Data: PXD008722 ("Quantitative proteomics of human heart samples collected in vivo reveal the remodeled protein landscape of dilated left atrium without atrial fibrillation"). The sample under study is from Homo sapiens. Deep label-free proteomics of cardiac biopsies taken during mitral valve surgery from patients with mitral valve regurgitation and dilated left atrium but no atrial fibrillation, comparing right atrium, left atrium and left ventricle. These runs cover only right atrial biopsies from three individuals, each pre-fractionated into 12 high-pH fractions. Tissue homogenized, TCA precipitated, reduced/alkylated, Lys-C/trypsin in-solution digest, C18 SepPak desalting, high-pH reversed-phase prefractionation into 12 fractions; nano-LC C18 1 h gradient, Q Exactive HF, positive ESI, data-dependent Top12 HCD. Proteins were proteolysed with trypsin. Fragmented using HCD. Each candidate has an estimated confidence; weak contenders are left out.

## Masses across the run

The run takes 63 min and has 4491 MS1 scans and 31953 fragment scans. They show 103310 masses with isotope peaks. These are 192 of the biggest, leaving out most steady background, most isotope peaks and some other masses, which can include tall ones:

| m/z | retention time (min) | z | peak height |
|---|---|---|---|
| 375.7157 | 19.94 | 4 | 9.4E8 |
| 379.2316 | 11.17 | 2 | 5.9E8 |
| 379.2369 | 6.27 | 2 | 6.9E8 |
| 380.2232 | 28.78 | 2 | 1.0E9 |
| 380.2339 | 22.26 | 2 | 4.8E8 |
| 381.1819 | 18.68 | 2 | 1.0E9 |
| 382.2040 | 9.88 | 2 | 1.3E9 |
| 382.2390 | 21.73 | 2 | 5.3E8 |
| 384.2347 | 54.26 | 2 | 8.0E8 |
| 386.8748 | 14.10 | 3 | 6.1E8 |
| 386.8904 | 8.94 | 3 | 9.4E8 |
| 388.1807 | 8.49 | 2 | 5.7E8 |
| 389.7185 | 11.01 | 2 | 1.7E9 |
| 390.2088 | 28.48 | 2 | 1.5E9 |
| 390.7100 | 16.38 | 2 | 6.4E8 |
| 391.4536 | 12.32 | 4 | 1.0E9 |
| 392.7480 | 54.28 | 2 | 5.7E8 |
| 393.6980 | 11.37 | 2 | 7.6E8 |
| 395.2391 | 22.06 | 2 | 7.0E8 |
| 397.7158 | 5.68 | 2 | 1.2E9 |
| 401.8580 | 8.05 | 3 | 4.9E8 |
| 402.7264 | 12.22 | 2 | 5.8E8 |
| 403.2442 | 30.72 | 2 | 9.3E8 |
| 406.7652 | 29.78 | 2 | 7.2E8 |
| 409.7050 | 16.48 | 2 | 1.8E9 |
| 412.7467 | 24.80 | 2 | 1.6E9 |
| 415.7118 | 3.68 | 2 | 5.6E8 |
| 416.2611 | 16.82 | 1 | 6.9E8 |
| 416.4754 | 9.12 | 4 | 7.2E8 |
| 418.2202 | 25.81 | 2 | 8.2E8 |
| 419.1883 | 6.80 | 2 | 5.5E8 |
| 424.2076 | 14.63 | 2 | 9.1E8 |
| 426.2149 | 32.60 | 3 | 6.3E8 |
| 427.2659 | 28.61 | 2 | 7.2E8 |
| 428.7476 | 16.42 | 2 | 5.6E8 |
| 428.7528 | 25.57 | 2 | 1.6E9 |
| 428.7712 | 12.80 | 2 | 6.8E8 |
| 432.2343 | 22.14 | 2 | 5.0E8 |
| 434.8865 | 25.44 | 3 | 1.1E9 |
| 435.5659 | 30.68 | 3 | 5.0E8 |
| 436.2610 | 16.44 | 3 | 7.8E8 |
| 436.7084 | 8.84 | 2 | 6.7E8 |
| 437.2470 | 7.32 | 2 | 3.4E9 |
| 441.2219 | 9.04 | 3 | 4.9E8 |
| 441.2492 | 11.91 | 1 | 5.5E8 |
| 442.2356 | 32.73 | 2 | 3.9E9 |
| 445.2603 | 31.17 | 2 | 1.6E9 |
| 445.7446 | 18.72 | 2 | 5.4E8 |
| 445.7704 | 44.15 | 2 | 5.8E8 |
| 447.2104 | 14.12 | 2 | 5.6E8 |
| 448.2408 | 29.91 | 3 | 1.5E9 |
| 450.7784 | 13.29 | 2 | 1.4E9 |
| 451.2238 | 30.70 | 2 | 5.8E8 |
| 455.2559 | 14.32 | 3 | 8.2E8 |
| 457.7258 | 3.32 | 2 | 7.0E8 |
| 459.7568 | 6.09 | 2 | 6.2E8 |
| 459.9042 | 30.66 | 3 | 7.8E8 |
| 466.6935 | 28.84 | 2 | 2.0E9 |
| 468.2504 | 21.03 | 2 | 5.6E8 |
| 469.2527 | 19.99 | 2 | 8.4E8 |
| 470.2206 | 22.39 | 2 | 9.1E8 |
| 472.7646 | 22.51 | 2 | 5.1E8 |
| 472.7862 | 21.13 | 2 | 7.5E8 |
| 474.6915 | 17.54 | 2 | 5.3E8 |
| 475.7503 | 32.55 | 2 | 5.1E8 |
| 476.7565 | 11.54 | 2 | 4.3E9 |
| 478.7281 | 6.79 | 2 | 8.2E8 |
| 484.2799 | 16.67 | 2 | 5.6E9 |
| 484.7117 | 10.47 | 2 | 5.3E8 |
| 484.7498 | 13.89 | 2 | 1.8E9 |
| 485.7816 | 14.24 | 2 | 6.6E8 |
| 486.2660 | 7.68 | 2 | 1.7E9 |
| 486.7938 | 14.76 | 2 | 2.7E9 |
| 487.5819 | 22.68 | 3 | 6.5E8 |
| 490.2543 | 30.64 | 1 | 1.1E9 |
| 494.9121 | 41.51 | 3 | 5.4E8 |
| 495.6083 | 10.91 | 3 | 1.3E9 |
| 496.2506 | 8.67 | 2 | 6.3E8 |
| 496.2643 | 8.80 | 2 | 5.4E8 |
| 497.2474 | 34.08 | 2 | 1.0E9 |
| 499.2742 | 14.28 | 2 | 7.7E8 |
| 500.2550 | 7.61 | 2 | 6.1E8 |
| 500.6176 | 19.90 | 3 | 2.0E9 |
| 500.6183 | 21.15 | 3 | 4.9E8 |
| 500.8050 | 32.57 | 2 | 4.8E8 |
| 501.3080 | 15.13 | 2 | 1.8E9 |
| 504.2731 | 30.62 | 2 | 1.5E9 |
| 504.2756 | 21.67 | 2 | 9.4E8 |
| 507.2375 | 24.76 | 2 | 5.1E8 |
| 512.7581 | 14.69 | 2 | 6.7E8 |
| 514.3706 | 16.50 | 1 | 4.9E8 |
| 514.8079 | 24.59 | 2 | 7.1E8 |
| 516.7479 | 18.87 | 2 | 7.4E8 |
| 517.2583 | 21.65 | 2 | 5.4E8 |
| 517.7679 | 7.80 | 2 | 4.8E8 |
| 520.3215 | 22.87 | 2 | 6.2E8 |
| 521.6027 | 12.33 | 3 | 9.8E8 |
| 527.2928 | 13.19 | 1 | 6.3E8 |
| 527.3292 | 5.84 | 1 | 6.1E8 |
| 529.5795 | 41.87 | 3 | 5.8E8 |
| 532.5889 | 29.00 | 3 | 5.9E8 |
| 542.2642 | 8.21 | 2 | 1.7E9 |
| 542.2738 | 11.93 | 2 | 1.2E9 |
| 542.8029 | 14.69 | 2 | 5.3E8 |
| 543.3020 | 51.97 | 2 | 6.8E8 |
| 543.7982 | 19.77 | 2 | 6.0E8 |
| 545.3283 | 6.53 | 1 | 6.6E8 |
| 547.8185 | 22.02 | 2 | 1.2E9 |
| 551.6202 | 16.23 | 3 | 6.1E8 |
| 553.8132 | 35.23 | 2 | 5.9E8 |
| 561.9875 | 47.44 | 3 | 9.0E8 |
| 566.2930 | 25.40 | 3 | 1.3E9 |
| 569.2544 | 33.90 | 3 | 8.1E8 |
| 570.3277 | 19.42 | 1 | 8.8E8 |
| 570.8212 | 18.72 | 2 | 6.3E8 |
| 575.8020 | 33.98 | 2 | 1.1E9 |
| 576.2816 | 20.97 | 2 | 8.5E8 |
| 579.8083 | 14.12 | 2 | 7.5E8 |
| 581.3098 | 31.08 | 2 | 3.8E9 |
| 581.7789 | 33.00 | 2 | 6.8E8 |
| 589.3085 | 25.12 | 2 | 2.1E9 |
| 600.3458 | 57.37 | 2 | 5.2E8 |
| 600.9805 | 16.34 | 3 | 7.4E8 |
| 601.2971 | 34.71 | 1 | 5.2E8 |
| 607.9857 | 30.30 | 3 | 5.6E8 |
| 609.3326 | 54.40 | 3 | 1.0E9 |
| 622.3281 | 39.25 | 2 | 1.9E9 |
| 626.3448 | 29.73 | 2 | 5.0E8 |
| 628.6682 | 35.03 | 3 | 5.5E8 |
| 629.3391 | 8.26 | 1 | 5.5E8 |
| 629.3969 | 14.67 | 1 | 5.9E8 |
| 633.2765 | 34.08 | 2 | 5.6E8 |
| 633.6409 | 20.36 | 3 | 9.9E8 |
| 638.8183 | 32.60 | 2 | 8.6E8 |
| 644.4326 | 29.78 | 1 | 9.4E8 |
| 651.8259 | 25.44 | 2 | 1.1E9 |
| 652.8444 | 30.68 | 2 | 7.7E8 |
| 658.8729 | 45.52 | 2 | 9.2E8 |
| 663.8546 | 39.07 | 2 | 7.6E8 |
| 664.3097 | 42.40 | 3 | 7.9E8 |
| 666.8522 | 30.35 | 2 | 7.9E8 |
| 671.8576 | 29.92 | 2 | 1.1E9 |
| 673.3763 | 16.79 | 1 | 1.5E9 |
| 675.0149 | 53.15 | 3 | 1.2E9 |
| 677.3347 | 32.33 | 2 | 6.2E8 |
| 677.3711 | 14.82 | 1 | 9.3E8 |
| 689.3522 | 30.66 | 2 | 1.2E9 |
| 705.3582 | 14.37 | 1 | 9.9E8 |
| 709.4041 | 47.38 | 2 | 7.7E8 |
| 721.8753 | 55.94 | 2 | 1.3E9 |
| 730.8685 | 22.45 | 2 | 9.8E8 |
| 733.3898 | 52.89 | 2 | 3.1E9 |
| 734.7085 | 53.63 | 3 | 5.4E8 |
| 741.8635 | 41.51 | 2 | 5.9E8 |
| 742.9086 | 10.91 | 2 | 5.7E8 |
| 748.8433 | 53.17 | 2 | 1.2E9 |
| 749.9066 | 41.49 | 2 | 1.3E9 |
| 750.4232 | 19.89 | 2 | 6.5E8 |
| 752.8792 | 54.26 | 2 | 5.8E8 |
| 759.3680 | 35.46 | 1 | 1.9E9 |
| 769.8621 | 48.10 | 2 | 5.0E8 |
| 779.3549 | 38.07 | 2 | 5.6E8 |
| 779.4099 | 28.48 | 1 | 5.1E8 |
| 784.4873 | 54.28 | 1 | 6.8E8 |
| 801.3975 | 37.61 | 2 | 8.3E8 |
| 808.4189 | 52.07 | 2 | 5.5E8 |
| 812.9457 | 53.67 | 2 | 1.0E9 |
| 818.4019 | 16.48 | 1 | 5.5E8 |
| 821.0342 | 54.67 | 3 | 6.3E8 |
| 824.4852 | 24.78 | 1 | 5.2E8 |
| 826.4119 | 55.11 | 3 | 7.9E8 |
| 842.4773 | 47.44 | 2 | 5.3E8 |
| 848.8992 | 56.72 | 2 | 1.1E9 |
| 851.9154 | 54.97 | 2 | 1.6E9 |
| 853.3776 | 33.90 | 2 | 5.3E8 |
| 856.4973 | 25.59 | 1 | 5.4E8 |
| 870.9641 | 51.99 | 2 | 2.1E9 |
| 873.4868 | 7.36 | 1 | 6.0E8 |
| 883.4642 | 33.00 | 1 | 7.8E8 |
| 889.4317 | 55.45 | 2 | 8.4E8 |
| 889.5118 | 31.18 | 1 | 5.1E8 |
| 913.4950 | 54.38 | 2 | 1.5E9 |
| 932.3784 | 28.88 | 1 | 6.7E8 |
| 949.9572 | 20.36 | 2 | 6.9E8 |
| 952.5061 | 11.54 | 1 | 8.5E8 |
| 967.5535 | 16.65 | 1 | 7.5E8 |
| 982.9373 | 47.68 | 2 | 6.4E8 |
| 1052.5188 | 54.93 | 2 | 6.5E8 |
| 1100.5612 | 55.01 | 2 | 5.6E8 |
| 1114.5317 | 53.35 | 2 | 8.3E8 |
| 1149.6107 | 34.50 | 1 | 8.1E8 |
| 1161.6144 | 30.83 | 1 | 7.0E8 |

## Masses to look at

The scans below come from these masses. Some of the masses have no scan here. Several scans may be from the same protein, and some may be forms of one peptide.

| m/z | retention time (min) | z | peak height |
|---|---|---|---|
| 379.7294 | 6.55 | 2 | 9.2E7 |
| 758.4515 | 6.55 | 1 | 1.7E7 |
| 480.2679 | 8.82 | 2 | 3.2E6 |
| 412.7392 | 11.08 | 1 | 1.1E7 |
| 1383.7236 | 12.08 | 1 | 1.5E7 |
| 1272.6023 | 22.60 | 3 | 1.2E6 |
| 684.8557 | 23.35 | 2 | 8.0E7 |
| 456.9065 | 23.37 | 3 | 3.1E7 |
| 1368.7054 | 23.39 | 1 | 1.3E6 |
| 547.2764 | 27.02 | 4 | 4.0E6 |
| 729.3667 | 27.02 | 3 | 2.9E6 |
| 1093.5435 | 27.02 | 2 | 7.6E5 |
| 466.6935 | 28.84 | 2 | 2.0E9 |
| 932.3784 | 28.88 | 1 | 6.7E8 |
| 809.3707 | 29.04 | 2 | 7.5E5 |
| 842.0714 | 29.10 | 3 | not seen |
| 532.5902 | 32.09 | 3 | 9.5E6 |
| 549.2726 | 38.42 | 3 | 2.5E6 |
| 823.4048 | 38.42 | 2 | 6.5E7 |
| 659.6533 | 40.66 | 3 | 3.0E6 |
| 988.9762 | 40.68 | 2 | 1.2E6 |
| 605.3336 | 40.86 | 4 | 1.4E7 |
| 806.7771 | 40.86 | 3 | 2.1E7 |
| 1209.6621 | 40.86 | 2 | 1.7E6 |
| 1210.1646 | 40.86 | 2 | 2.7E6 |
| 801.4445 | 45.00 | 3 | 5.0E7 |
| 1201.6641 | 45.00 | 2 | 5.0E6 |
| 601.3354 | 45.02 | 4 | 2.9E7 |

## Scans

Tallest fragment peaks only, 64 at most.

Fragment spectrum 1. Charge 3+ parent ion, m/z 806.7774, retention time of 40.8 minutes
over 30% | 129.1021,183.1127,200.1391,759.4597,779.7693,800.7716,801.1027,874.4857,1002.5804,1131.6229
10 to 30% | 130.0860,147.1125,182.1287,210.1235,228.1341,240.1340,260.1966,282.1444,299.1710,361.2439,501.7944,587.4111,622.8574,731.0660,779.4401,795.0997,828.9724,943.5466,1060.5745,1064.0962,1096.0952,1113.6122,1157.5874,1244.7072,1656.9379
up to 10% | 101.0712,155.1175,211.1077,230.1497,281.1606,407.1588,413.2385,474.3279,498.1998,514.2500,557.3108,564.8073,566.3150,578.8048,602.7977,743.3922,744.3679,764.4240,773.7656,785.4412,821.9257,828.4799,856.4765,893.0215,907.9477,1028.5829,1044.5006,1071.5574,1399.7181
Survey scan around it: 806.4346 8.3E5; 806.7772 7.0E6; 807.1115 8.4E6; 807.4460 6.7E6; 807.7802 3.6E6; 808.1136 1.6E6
Peptide: QVASM[Oxidation]TKPTTIIEKN[Deamidated]GDILTLK
Posterior probability: 0.99
Protein: Fatty acid-binding protein, heart (FABP3, P05413)
Fragment matches:
y8	874.49
precursor-NH3 3+	801.10
a2	200.14
y1-H2O	129.10
y9	1002.58
y10	1131.62
precursor-H2O 3+	800.77
y7	759.46
y1	147.11
b2	228.13
y20 2+	1096.10
y15 2+	828.97
y3	361.24
y5	587.41
y11	1244.71
y2	260.20
y20-CH4SO 2+	1064.10
y9 2+	501.79
y15	1656.94
y19 2+	1060.57
y1-NH3	130.09
b3-NH3	282.14
b3	299.17
b2-H2O	210.12
y20 3+	731.07
y17 2+	943.55
b11-NH3	1157.59
y10-H2O	1113.61
y11 2+	622.86
y4	474.33
b3-H2O	281.16
y10-H2O 2+	557.31
y16 2+	893.02
internal TK	230.15
y8-H2O	856.48
b10-NH3	1044.50
precursor-CH4SO 3+	785.44
b2-NH3	211.11
y19-CH4SO 2+	1028.58
b20-NH3 2+	1071.56
b7-H2O	744.37
b13-NH3	1399.72
y10 2+	566.32
b17-NH3 2+	907.95
b15-NH3 2+	821.93
internal ASM[Oxidation]T	407.16
internal PTTI	413.24
a1	101.07
b11-H2O 2+	578.80

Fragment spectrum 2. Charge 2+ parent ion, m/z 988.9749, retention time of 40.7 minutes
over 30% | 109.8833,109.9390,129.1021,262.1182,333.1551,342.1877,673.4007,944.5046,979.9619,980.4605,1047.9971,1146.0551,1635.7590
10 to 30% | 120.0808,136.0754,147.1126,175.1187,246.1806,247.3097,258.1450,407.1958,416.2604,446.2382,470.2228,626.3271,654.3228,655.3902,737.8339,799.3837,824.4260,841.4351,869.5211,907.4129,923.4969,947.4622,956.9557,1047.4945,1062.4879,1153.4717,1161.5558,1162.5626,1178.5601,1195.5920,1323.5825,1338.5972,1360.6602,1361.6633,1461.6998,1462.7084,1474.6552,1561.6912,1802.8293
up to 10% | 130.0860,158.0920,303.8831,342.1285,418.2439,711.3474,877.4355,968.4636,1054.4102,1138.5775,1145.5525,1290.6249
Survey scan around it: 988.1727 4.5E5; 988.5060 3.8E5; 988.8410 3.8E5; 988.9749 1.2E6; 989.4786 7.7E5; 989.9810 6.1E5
Peptide: NARPSIC[Carbamidomethyl]PNSGFMEQLR
Posterior probability: 0.90
Protein: Dual specificity protein phosphatase 19 (DUSP19, Q8WTR2)
Fragment matches:
precursor-NH3 2+	980.46
y14	1635.76
b3	342.19
precursor-H2O 2+	979.96
y1	175.12
y10	1178.56
b14	1561.69
y11	1338.60
Imm-F	120.08
b7	799.38
y3	416.26
b16	1802.83
a2	158.09

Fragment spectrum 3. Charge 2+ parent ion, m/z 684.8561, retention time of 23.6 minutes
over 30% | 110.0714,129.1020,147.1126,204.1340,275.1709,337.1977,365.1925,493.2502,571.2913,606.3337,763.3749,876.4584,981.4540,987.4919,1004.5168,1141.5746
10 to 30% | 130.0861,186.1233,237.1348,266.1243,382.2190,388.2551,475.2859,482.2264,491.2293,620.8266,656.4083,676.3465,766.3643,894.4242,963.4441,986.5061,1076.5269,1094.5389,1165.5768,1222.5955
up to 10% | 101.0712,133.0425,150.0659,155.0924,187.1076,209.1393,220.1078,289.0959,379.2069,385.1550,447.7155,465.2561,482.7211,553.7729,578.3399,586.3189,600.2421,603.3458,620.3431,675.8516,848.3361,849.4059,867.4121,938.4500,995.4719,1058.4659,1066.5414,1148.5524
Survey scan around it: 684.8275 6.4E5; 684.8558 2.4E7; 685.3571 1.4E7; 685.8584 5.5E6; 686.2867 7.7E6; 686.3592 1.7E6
Peptide: GAVHQLC[Carbamidomethyl]QSLAGK
Posterior probability: 0.99
Protein: Dihydropteridine reductase (QDPR, P09417)
Fragment matches:
Imm-H	110.07
y10 2+	571.29
y2	204.13
y3	275.17
y9	1004.52
y8	876.46
b4	365.19
y1-H2O	129.10
b5	493.25
y10	1141.57
y7	763.37
a4	337.20
b9	981.45
b6	606.33
y1	147.11
y9-NH3	987.49
b9-H2O	963.44
internal HQ	266.12
y5	475.29
b11	1165.58
b8	894.42
y2-H2O	186.12
b7	766.36
b10	1094.54
y1-NH3	130.09
y4	388.26
precursor-NH3 2+	676.35
b10-H2O	1076.53
b9-H2O 2+	482.23
y11 2+	620.83
internal VH	237.13
b9 2+	491.23
b12	1222.60
y9-H2O	986.51
y6	603.35
a6	578.34
a2	101.07
internal VH-CO	209.14
b9-NH3 2+	482.72
a10	1066.54
internal C[Carbamidomethyl]Q	289.10
precursor-H2O 2+	675.85
a5	465.26
y6-NH3	586.32
b8 2+	447.72
internal HQL	379.21
Imm-C(cam)	133.04
b11-NH3	1148.55
y2-NH3	187.11

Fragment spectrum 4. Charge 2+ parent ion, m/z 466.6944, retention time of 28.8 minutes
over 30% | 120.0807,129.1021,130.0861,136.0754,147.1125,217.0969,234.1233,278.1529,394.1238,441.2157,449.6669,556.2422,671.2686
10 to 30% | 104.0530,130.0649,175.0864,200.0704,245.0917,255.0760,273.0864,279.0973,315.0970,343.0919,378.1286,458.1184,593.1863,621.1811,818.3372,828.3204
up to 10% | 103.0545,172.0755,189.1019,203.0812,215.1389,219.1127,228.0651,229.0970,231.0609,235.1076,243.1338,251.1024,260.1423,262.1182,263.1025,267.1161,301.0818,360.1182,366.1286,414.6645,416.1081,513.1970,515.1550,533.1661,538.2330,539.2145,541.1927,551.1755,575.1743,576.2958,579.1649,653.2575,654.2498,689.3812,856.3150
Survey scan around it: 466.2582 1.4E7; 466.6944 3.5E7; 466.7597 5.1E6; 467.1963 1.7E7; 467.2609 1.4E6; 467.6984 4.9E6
Peptide: NFDDYMK
Posterior probability: 0.99
Protein: Fatty acid-binding protein, heart (FABP3, P05413) (or a close relative)
Fragment matches:
Imm-F	120.08
y5	671.27
y1	147.11
a2	234.12
Imm-Y	136.08
y4	556.24
y2	278.15
y1-NH3	130.09
y3	441.22
y1-H2O	129.10
internal DDY	394.12
y6	818.34
internal DY	279.10
Imm-M	104.05
internal FDD	378.13
b2-NH3	245.09
internal DY-CO	251.10
y5-H2O	653.26
internal FD-CO	235.11
y2-H2O	260.14
b2	262.12
internal DD	231.06
internal FD	263.10
internal FDDY	541.19
y4-H2O	538.23
b3-NH3	360.12
y4-NH3	539.21

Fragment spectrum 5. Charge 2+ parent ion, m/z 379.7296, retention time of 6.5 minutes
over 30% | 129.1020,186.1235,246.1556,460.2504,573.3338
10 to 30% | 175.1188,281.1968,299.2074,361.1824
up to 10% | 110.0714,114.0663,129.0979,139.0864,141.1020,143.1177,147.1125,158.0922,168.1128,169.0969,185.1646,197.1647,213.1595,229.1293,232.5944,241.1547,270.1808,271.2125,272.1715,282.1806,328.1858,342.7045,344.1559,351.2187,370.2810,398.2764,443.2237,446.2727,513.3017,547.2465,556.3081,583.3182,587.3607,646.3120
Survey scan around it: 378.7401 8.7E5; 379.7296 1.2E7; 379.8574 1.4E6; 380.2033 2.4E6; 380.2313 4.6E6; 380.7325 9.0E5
Peptide: GKIVDAR
Posterior probability: 0.99
Protein: Iron-sulfur cluster assembly enzyme ISCU (ISCU, Q9H1K1)
Fragment matches:
y2	246.16
y5	573.33
b2	186.12
y4	460.25
b3	299.21
y3	361.18
y1	175.12
b3-H2O	281.20
b2-NH3	169.10
y1-NH3	158.09
y3-NH3	344.16
y2-NH3	229.13
internal IV-CO	185.16
a3	271.21
y6 2+	351.22
b5	513.30
b2-H2O	168.11
internal IVD	328.19
y5-NH3	556.31
b4	398.28
internal IV	213.16
b3-NH3	282.18
y4-NH3	443.22
y6-NH3 2+	342.70
a4	370.28

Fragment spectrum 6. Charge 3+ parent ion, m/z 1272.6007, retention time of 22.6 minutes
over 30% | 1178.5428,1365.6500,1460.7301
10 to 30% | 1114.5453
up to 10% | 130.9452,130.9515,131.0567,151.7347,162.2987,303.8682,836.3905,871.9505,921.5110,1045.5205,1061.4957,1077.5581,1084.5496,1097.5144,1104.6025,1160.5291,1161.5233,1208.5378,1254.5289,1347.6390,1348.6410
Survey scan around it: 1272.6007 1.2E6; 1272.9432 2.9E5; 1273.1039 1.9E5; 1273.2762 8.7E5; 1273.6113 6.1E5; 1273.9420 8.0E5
Peptide: not identified

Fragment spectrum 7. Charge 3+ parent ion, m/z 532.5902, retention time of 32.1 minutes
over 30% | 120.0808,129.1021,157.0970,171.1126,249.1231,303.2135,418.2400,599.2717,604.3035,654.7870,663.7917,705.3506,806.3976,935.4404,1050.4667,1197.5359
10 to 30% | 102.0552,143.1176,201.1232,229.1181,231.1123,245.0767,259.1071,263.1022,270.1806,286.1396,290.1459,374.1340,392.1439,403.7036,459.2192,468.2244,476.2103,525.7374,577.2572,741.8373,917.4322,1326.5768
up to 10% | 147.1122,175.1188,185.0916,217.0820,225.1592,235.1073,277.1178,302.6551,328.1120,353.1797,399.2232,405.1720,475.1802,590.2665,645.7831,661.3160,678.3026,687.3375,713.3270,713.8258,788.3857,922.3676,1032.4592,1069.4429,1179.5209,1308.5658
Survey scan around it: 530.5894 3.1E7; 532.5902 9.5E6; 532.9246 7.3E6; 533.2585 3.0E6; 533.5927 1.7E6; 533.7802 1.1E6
Peptide: LGVEFDETTADDRK
Posterior probability: 0.99
Protein: Fatty acid-binding protein, heart (FABP3, P05413)
Fragment matches:
y6	705.35
y7	806.40
y9	1050.47
y1-H2O	129.10
y3	418.24
y5	604.30
internal GV	157.10
y8	935.44
y2	303.21
y10	1197.54
b2	171.11
y10 2+	599.27
Imm-F	120.08
internal EF-CO	249.12
y11 2+	663.79
y11-H2O 2+	654.79
internal EFD-H2O	374.13
y13 2+	741.84
internal VE	229.12
Imm-E	102.06
internal GVE	286.14
internal VE-CO	201.12
internal FD	263.10
internal DE	245.08
y9 2+	525.74
internal EFD	392.14
internal EF-H2O	259.11
a2	143.12
y8-H2O	917.43
y8-H2O 2+	459.22
y11	1326.58
y8 2+	468.22
b3	270.18
y7 2+	403.70
y11-H2O	1308.57
internal FD-CO	235.11
y9-H2O	1032.46
y6 2+	353.18
y10-H2O 2+	590.27
y12 2+ M+1	713.83
y12 2+	713.33
b4	399.22
internal EF	277.12
internal DE-CO	217.08
y7-H2O	788.39
y1	147.11
b6	661.32
y5 2+	302.66
y6-H2O	687.34
y10-H2O	1179.52

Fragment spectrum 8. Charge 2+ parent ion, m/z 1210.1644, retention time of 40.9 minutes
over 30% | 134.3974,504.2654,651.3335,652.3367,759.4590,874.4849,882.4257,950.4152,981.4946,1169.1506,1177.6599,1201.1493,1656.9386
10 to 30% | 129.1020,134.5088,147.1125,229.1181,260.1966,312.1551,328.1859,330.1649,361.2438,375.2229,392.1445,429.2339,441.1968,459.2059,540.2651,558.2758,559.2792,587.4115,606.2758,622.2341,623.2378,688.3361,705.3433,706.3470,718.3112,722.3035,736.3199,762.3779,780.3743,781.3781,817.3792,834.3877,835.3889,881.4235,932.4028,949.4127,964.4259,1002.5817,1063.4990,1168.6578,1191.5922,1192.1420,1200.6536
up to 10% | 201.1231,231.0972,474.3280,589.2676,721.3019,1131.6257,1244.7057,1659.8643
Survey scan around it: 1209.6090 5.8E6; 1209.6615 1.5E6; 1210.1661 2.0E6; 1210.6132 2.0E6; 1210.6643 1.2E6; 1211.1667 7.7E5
Peptide: QVASM[Oxidation]TKPTTIIEKN[Deamidated]GDILTLK selected as M+1
Posterior probability: 0.80
Runners-up: another sequence or form 0.20
Protein: Fatty acid-binding protein, heart (FABP3, P05413), if the peptide is right
Fragment matches:
precursor-NH3 2+	1201.15
y15	1656.94
precursor-CH4SO 2+	1177.66
y7	759.46
y8	874.48
precursor-H2O 2+	1200.65
y2	260.20
y5	587.41
y3	361.24
y1-H2O	129.10
y9	1002.58
b7	762.38
y1	147.11
y4	474.33
y11	1244.71
y10	1131.63
b15	1659.86

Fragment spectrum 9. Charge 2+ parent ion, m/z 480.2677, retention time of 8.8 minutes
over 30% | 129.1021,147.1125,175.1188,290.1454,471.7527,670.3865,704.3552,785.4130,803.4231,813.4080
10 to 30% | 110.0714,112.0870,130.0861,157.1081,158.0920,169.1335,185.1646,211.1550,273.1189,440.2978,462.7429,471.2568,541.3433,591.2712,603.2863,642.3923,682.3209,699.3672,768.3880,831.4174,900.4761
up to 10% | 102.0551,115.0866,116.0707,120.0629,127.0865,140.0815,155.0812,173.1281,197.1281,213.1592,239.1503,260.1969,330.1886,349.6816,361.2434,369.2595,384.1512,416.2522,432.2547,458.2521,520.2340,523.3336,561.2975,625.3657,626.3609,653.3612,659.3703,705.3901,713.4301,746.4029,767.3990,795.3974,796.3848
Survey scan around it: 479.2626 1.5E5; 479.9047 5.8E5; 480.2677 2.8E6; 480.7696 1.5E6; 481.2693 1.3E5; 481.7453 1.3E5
Peptide: RVLATEDR
Posterior probability: 0.99
Protein: Ras-related protein Rab-9A (RAB9A, P51151)
Fragment matches:
y1	175.12
precursor-NH3 2+	471.75
y2	290.15
b7	785.41
b6	670.39
y7	803.42
y6	704.36
a6	642.39
precursor-H2O 2+	471.26
y1-NH3	158.09
Imm-R-NH3	112.09
y1-H2O	157.11
y5	591.27
b7-NH3	768.39
y2-NH3	273.12
b5	541.34
internal VL-CO	185.16
b4	440.30
b6-NH3	653.36
b5-H2O	523.33
b2-NH3	239.15
internal VL	213.16
Imm-E	102.06
y4	520.23
b3	369.26
b7-H2O	767.40

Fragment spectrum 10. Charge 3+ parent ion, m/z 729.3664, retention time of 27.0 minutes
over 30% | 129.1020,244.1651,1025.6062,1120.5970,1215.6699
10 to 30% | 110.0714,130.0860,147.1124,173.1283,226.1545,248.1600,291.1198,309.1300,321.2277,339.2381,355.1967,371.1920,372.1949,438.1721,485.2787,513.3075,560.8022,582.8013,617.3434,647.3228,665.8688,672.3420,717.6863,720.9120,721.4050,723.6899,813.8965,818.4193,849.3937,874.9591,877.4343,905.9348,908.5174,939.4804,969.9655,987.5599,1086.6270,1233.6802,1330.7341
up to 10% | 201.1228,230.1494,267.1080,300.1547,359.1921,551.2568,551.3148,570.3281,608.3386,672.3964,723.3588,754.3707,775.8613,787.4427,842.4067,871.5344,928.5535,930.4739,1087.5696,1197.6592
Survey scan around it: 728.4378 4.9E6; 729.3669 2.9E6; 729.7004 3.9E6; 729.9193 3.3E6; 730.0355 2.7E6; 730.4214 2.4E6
Peptide: NGHEIKVDEERENFLQTK
Posterior probability: 0.99
Protein: Large ribosomal subunit protein uL1m (MRPL1, Q9BYD6)
Fragment matches:
y1-H2O	129.10
precursor-NH3 3+	723.69
y2	248.16
Imm-H	110.07
y15 2+	939.48
y1	147.11
y16 3+	672.34
y14 2+	874.96
b4	438.17
b3	309.13
y13 2+	818.42
b15 2+	905.93
b16 2+	969.97
b14 2+	849.39
y10 2+	647.32
y9 2+	582.80
b3-H2O	291.12
y1-NH3	130.09
b5	551.26
y12 2+	754.37
precursor-H2O 3+	723.36
y15-H2O 2+	930.47
y3-NH3	359.19
b13 2+	775.86
y2-H2O	230.15
Another precursor seems to contribute: KPLPDHVSIVEPK, 2+, precursor 729.92. Ions: b2 226.15, y2 244.17, b3 339.24, b5 551.31, b7 787.44, y8 908.52, b9 987.56, b10 1086.63, y10 1120.60, b11 1215.67, y11 1233.68, y12 1330.73

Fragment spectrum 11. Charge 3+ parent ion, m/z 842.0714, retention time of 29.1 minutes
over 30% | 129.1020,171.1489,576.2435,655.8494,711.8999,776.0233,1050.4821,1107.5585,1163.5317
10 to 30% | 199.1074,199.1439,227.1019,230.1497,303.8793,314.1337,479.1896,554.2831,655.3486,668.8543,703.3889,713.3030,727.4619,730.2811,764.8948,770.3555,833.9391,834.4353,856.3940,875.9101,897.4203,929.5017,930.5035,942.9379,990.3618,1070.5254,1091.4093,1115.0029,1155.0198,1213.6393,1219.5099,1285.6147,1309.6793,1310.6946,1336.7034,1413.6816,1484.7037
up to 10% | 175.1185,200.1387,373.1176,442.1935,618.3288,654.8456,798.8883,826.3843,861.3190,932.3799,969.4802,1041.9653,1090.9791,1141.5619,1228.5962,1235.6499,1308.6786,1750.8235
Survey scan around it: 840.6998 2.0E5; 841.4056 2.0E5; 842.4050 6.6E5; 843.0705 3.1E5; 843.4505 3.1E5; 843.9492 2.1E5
Peptide: VVPESQC[Carbamidomethyl]QMETKPLAIHPC[Carbamidomethyl]GDK
Posterior probability: 0.99
Protein: ADAMTS-like protein 2 (ADAMTSL2, Q86TH1)
Fragment matches:
y10	1107.56
y20 3+	776.02
a2	171.15
y20 2+	1163.53
y5	576.24
y1-H2O	129.10
y18 2+	1050.48
internal PE	227.10
y10 2+	554.28
b2	199.14
internal PE-CO	199.11
y6	713.30
y8	897.42
internal TK	230.15
y19 2+	1115.00
internal PESQC[Carbamidomethyl]Q	730.28
y12 2+	668.85
y20-NH3 2+	1155.02
internal PES	314.13
y16 2+	942.94
y12	1336.70
y4	479.19
y7	826.38
y14 2+	798.89
internal PESQ	442.19
y11	1235.65
y18-NH3 2+	1041.97
y11 2+	618.33

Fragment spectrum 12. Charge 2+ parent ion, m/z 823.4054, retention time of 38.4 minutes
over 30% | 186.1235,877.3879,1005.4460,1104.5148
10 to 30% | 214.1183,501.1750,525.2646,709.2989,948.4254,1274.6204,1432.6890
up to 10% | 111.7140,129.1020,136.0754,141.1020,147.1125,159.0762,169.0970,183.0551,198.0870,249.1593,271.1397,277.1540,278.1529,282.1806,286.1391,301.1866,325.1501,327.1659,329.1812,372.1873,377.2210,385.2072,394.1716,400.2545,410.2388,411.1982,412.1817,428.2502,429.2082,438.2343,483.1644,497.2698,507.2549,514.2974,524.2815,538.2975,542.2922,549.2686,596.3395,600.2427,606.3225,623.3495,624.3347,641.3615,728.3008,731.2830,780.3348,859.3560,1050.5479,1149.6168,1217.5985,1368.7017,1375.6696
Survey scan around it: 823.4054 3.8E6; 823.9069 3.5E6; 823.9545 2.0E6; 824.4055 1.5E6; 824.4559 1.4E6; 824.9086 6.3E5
Peptide: NVGTGLVGAPAC[Carbamidomethyl]GDVMK
Posterior probability: 0.99
Protein: Iron-sulfur cluster assembly enzyme ISCU (ISCU, Q9H1K1)
Fragment matches:
y10	1005.45
y8	877.39
y11	1104.51
a2	186.12
b2	214.12
y13	1274.62
y9	948.43
y15	1432.69
internal PAC[Carbamidomethyl]GD	501.18
y6	709.30
b6-NH3	525.26
b6	542.29
y5	549.27
b6-H2O	524.28
y12	1217.60
b7-NH3	624.33
b5-NH3	412.18
a6	514.30
internal PAC[Carbamidomethyl]GDV	600.24
b3	271.14
internal GTGL	329.18
y1	147.11
y14	1375.67
y1-H2O	129.10
internal AP	169.10
y2	278.15
b7-H2O	623.35
b7	641.36
b5-H2O	411.20
y3	377.22
b4	372.19
internal AP-CO	141.10
y7	780.33
b5	429.21
internal GT	159.08

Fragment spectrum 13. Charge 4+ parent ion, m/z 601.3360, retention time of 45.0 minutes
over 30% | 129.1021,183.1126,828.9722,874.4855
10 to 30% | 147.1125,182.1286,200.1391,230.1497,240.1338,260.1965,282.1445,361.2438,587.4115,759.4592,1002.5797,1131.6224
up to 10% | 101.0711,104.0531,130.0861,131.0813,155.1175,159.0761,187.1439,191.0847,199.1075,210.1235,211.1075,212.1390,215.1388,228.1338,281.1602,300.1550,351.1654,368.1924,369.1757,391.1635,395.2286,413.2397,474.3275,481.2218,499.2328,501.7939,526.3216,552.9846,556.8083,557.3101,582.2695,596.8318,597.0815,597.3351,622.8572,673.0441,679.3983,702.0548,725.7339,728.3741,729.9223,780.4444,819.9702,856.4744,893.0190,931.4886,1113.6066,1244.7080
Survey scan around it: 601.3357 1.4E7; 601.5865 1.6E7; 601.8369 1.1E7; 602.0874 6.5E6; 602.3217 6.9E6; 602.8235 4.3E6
Compared with scan 1, this peptide measures about 16.00 Da lighter. Shared peaks include that scan's y8, y9, y9 2+, y10, y11, y11 2+, y15 2+ and y16 2+. Moved by the same mass, divided by the ion's charge: scan 1's y20 3+ to 725.73.
Peptide: QVASMTKPTTIIEKN[Deamidated]GDILTLK
Posterior probability: 0.99
Protein: Fatty acid-binding protein, heart (FABP3, P05413)
Fragment matches:
y1-H2O	129.10
y8	874.49
y15 2+	828.97
a2	200.14
y7	759.46
y1	147.11
y9	1002.58
internal TK	230.15
y10	1131.62
y3	361.24
b3-NH3	282.14
y5	587.41
y2	260.20
y1-NH3	130.09
b7-H2O	728.37
b2-H2O	210.12
precursor-NH3 4+	597.08
internal PTTI	413.24
y11 2+	622.86
y20 3+	725.73
y11	1244.71
y9 2+	501.79
y4	474.33
b4-NH3	369.18
Imm-M	104.05
b4-H2O	368.19
internal AS-CO	131.08
y13 2+	729.92
y19 3+	702.05
internal TI	215.14
internal TI-CO	187.14
b5-H2O	499.23
y14 2+	780.44
b2	228.13
internal PTT	300.16
precursor-NH3 4+ M+1	597.34
y16 2+	893.02
b2-NH3	211.11
y12 2+	679.40
b3-H2O	281.16
y15 3+	552.98
precursor-H2O 4+	596.83
y10-H2O 2+	557.31
internal AS	159.08
y15-H2O 2+	819.97
y8-H2O	856.47
internal ASMT	391.16
y18 3+	673.04
internal PTTII	526.32
y10-H2O	1113.61
internal PT	199.11
internal TK-H2O	212.14
a1	101.07

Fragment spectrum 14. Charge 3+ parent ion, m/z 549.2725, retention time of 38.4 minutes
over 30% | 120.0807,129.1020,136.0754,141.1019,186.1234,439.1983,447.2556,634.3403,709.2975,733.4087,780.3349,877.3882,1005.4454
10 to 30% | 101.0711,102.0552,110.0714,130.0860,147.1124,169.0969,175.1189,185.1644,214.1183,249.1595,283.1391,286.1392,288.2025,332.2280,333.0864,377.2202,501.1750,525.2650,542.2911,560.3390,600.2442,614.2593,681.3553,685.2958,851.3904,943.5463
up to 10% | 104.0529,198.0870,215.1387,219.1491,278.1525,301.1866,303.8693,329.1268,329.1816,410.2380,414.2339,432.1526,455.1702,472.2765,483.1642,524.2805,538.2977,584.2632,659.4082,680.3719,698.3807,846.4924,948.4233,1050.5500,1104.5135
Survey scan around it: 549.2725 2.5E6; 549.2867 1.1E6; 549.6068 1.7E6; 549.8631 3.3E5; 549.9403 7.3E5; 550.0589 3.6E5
Same neutral mass as scan 12, in a different charge state and at about the same time. Recurring here: scan 12's y2, y3, y6, y7, y8, y9, y10 and y11.
Peptide: NVGTGLVGAPAC[Carbamidomethyl]GDVMK
Posterior probability: 0.99
Protein: Iron-sulfur cluster assembly enzyme ISCU (ISCU, Q9H1K1)
Fragment matches:
y8	877.39
y1-H2O	129.10
y8 2+	439.20
a2	186.12
y7	780.33
y6	709.30
y10	1005.45
y1	147.11
internal PAC[Carbamidomethyl]GD	501.18
b6	542.29
b2	214.12
internal PAC[Carbamidomethyl]GDV	600.24
b8-NH3	681.36
y1-NH3	130.09
b6-NH3	525.27
internal C[Carbamidomethyl]GD	333.09
y3	377.22
b8-H2O	680.37
b6-H2O	524.28
b8	698.38
y2	278.15
Imm-M	104.05
internal C[Carbamidomethyl]GDV	432.15
internal GTGL	329.18
y9	948.42
y11	1104.51
internal PAC[Carbamidomethyl]	329.13

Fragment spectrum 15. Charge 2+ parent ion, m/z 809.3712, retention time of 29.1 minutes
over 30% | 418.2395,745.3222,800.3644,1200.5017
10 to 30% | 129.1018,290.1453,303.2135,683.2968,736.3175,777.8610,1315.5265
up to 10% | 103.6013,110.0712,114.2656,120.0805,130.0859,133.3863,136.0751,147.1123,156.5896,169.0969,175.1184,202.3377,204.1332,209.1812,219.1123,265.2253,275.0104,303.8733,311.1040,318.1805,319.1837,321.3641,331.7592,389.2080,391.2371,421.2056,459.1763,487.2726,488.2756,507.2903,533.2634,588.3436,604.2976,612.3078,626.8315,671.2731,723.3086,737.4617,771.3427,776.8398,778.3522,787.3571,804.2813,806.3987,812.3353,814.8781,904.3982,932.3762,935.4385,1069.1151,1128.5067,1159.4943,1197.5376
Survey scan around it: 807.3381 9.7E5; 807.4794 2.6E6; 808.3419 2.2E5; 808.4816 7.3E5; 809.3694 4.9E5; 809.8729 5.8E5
Relative to scan 7, this peptide measures about 21.98 Da heavier. The peaks in common include scan 7's y1, y2, y3, y5, y7, y8 and y10. Shifted by that mass: that scan's b4 to 421.21, b6 to 683.30.
Peptide: LGVEFDETTADDRK with a sodium ion in place of a proton (+21.982 Da); the site is not settled
Posterior probability: 0.90
Protein: Fatty acid-binding protein, heart (FABP3, P05413)
Fragment matches:
b11	1200.50
precursor-H2O 2+	800.36
y3	418.24
b12	1315.53
y2	303.21
b13 2+	736.32
b6	683.30
y1-H2O	129.10
y8	935.44
y10	1197.54
y1	147.11
b7	812.34
b4	421.21
y7	806.40
Imm-F	120.08
y4	533.26
y1-NH3	130.09
y5	604.30

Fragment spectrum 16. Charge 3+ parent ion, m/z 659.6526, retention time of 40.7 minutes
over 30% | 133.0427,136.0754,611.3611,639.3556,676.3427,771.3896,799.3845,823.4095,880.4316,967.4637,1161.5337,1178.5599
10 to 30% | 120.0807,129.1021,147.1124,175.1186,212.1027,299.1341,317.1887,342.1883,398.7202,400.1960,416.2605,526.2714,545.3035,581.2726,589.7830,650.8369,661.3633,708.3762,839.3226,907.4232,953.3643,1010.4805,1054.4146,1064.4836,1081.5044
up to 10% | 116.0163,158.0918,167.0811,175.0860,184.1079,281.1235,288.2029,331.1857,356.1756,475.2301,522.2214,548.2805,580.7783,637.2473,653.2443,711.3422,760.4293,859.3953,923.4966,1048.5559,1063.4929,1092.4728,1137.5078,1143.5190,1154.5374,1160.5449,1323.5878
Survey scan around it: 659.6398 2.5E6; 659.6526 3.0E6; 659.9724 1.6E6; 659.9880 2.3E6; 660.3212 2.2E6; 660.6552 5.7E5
Same neutral mass as scan 2, in a different charge state and at about the same time. Recurring here: scan 2's b3, b7, y1, y3 and y10.
Peptide: NARPSIC[Carbamidomethyl]PNSGFMEQLR
Posterior probability: 0.99
Protein: Dual specificity protein phosphatase 19 (DUSP19, Q8WTR2)
Fragment matches:
b7	799.38
b6	639.36
y7	880.43
y5	676.34
y10	1178.56
y8	967.46
Imm-C(cam)	133.04
y10-NH3	1161.53
a6	611.36
a7	771.39
y6	823.41
y4	545.30
internal PN	212.10
y9	1081.50
Imm-F	120.08
y3	416.26
b3	342.19
y1	175.12
b5	526.27
y10 2+	589.78
y10-NH3 2+	581.27
internal PNS	299.13
b7 2+	400.20
b9	1010.48
y9-NH3	1064.48
internal PN-CO	184.11
b11	1154.54
y2	288.20
a2	158.09
b11-NH3	1137.51
y10-H2O 2+	580.78
y10-H2O	1160.54
internal PNS-H2O	281.12
y9-H2O	1063.49
y8-H2O 2+	475.23

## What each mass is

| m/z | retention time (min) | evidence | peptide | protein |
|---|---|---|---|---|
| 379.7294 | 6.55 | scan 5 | GKIVDAR | ISCU |
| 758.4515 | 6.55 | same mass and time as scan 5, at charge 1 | GKIVDAR | ISCU |
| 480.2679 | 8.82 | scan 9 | RVLATEDR | RAB9A |
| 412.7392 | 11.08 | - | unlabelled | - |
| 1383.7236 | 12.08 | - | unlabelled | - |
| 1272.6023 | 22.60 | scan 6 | unlabelled | - |
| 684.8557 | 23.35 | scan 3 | GAVHQLC[Carbamidomethyl]QSLAGK | QDPR |
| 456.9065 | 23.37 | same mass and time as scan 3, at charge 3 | GAVHQLC[Carbamidomethyl]QSLAGK | QDPR |
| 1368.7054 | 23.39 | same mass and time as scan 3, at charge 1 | GAVHQLC[Carbamidomethyl]QSLAGK | QDPR |
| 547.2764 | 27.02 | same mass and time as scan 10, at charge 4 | NGHEIKVDEERENFLQTK | MRPL1 |
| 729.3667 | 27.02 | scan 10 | NGHEIKVDEERENFLQTK | MRPL1 |
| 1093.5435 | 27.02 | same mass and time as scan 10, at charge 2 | NGHEIKVDEERENFLQTK | MRPL1 |
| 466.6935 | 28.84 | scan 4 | NFDDYMK | FABP3 (or a close relative) |
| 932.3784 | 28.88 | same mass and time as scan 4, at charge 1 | NFDDYMK | FABP3 (or a close relative) |
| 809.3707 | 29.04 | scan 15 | LGVEFDETTADDRK with a sodium ion in place of a proton (+21.982 Da) (unlocalised) | FABP3 |
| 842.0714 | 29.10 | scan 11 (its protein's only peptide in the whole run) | VVPESQC[Carbamidomethyl]QMETKPLAIHPC[Carbamidomethyl]GDK | ADAMTSL2 (rests on one peptide) |
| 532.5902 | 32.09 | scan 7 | LGVEFDETTADDRK | FABP3 |
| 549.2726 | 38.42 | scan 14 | NVGTGLVGAPAC[Carbamidomethyl]GDVMK | ISCU |
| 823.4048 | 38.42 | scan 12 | NVGTGLVGAPAC[Carbamidomethyl]GDVMK | ISCU |
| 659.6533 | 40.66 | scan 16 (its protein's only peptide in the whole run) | NARPSIC[Carbamidomethyl]PNSGFMEQLR | DUSP19 (rests on one peptide) |
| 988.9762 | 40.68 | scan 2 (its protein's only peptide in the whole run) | NARPSIC[Carbamidomethyl]PNSGFMEQLR | DUSP19 (rests on one peptide) |
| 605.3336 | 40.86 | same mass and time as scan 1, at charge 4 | QVASM[Oxidation]TKPTTIIEKN[Deamidated]GDILTLK | FABP3 |
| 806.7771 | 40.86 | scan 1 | QVASM[Oxidation]TKPTTIIEKN[Deamidated]GDILTLK | FABP3 |
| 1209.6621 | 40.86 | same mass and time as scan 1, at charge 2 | QVASM[Oxidation]TKPTTIIEKN[Deamidated]GDILTLK | FABP3 |
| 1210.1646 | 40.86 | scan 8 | QVASM[Oxidation]TKPTTIIEKN[Deamidated]GDILTLK selected as M+1 (uncertain) | FABP3, if the peptide is right |
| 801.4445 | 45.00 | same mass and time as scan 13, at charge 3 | QVASMTKPTTIIEKN[Deamidated]GDILTLK | FABP3 |
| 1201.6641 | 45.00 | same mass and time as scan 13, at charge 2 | QVASMTKPTTIIEKN[Deamidated]GDILTLK | FABP3 |
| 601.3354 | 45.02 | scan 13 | QVASMTKPTTIIEKN[Deamidated]GDILTLK | FABP3 |

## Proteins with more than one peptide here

- Scans 1, 4, 7, 13 and 15: 3 peptides of Fatty acid-binding protein, heart (FABP3, P05413). These scans cover residues 16-22, 32-53 and 67-80 of its 133 residues. 1 of the peptides could also come from a close relative. Scan 8 may belong here too.
- Scans 5, 12 and 14: 2 peptides of Iron-sulfur cluster assembly enzyme ISCU (ISCU, Q9H1K1). These scans cover residues 58-74 and 83-89 of its 167 residues.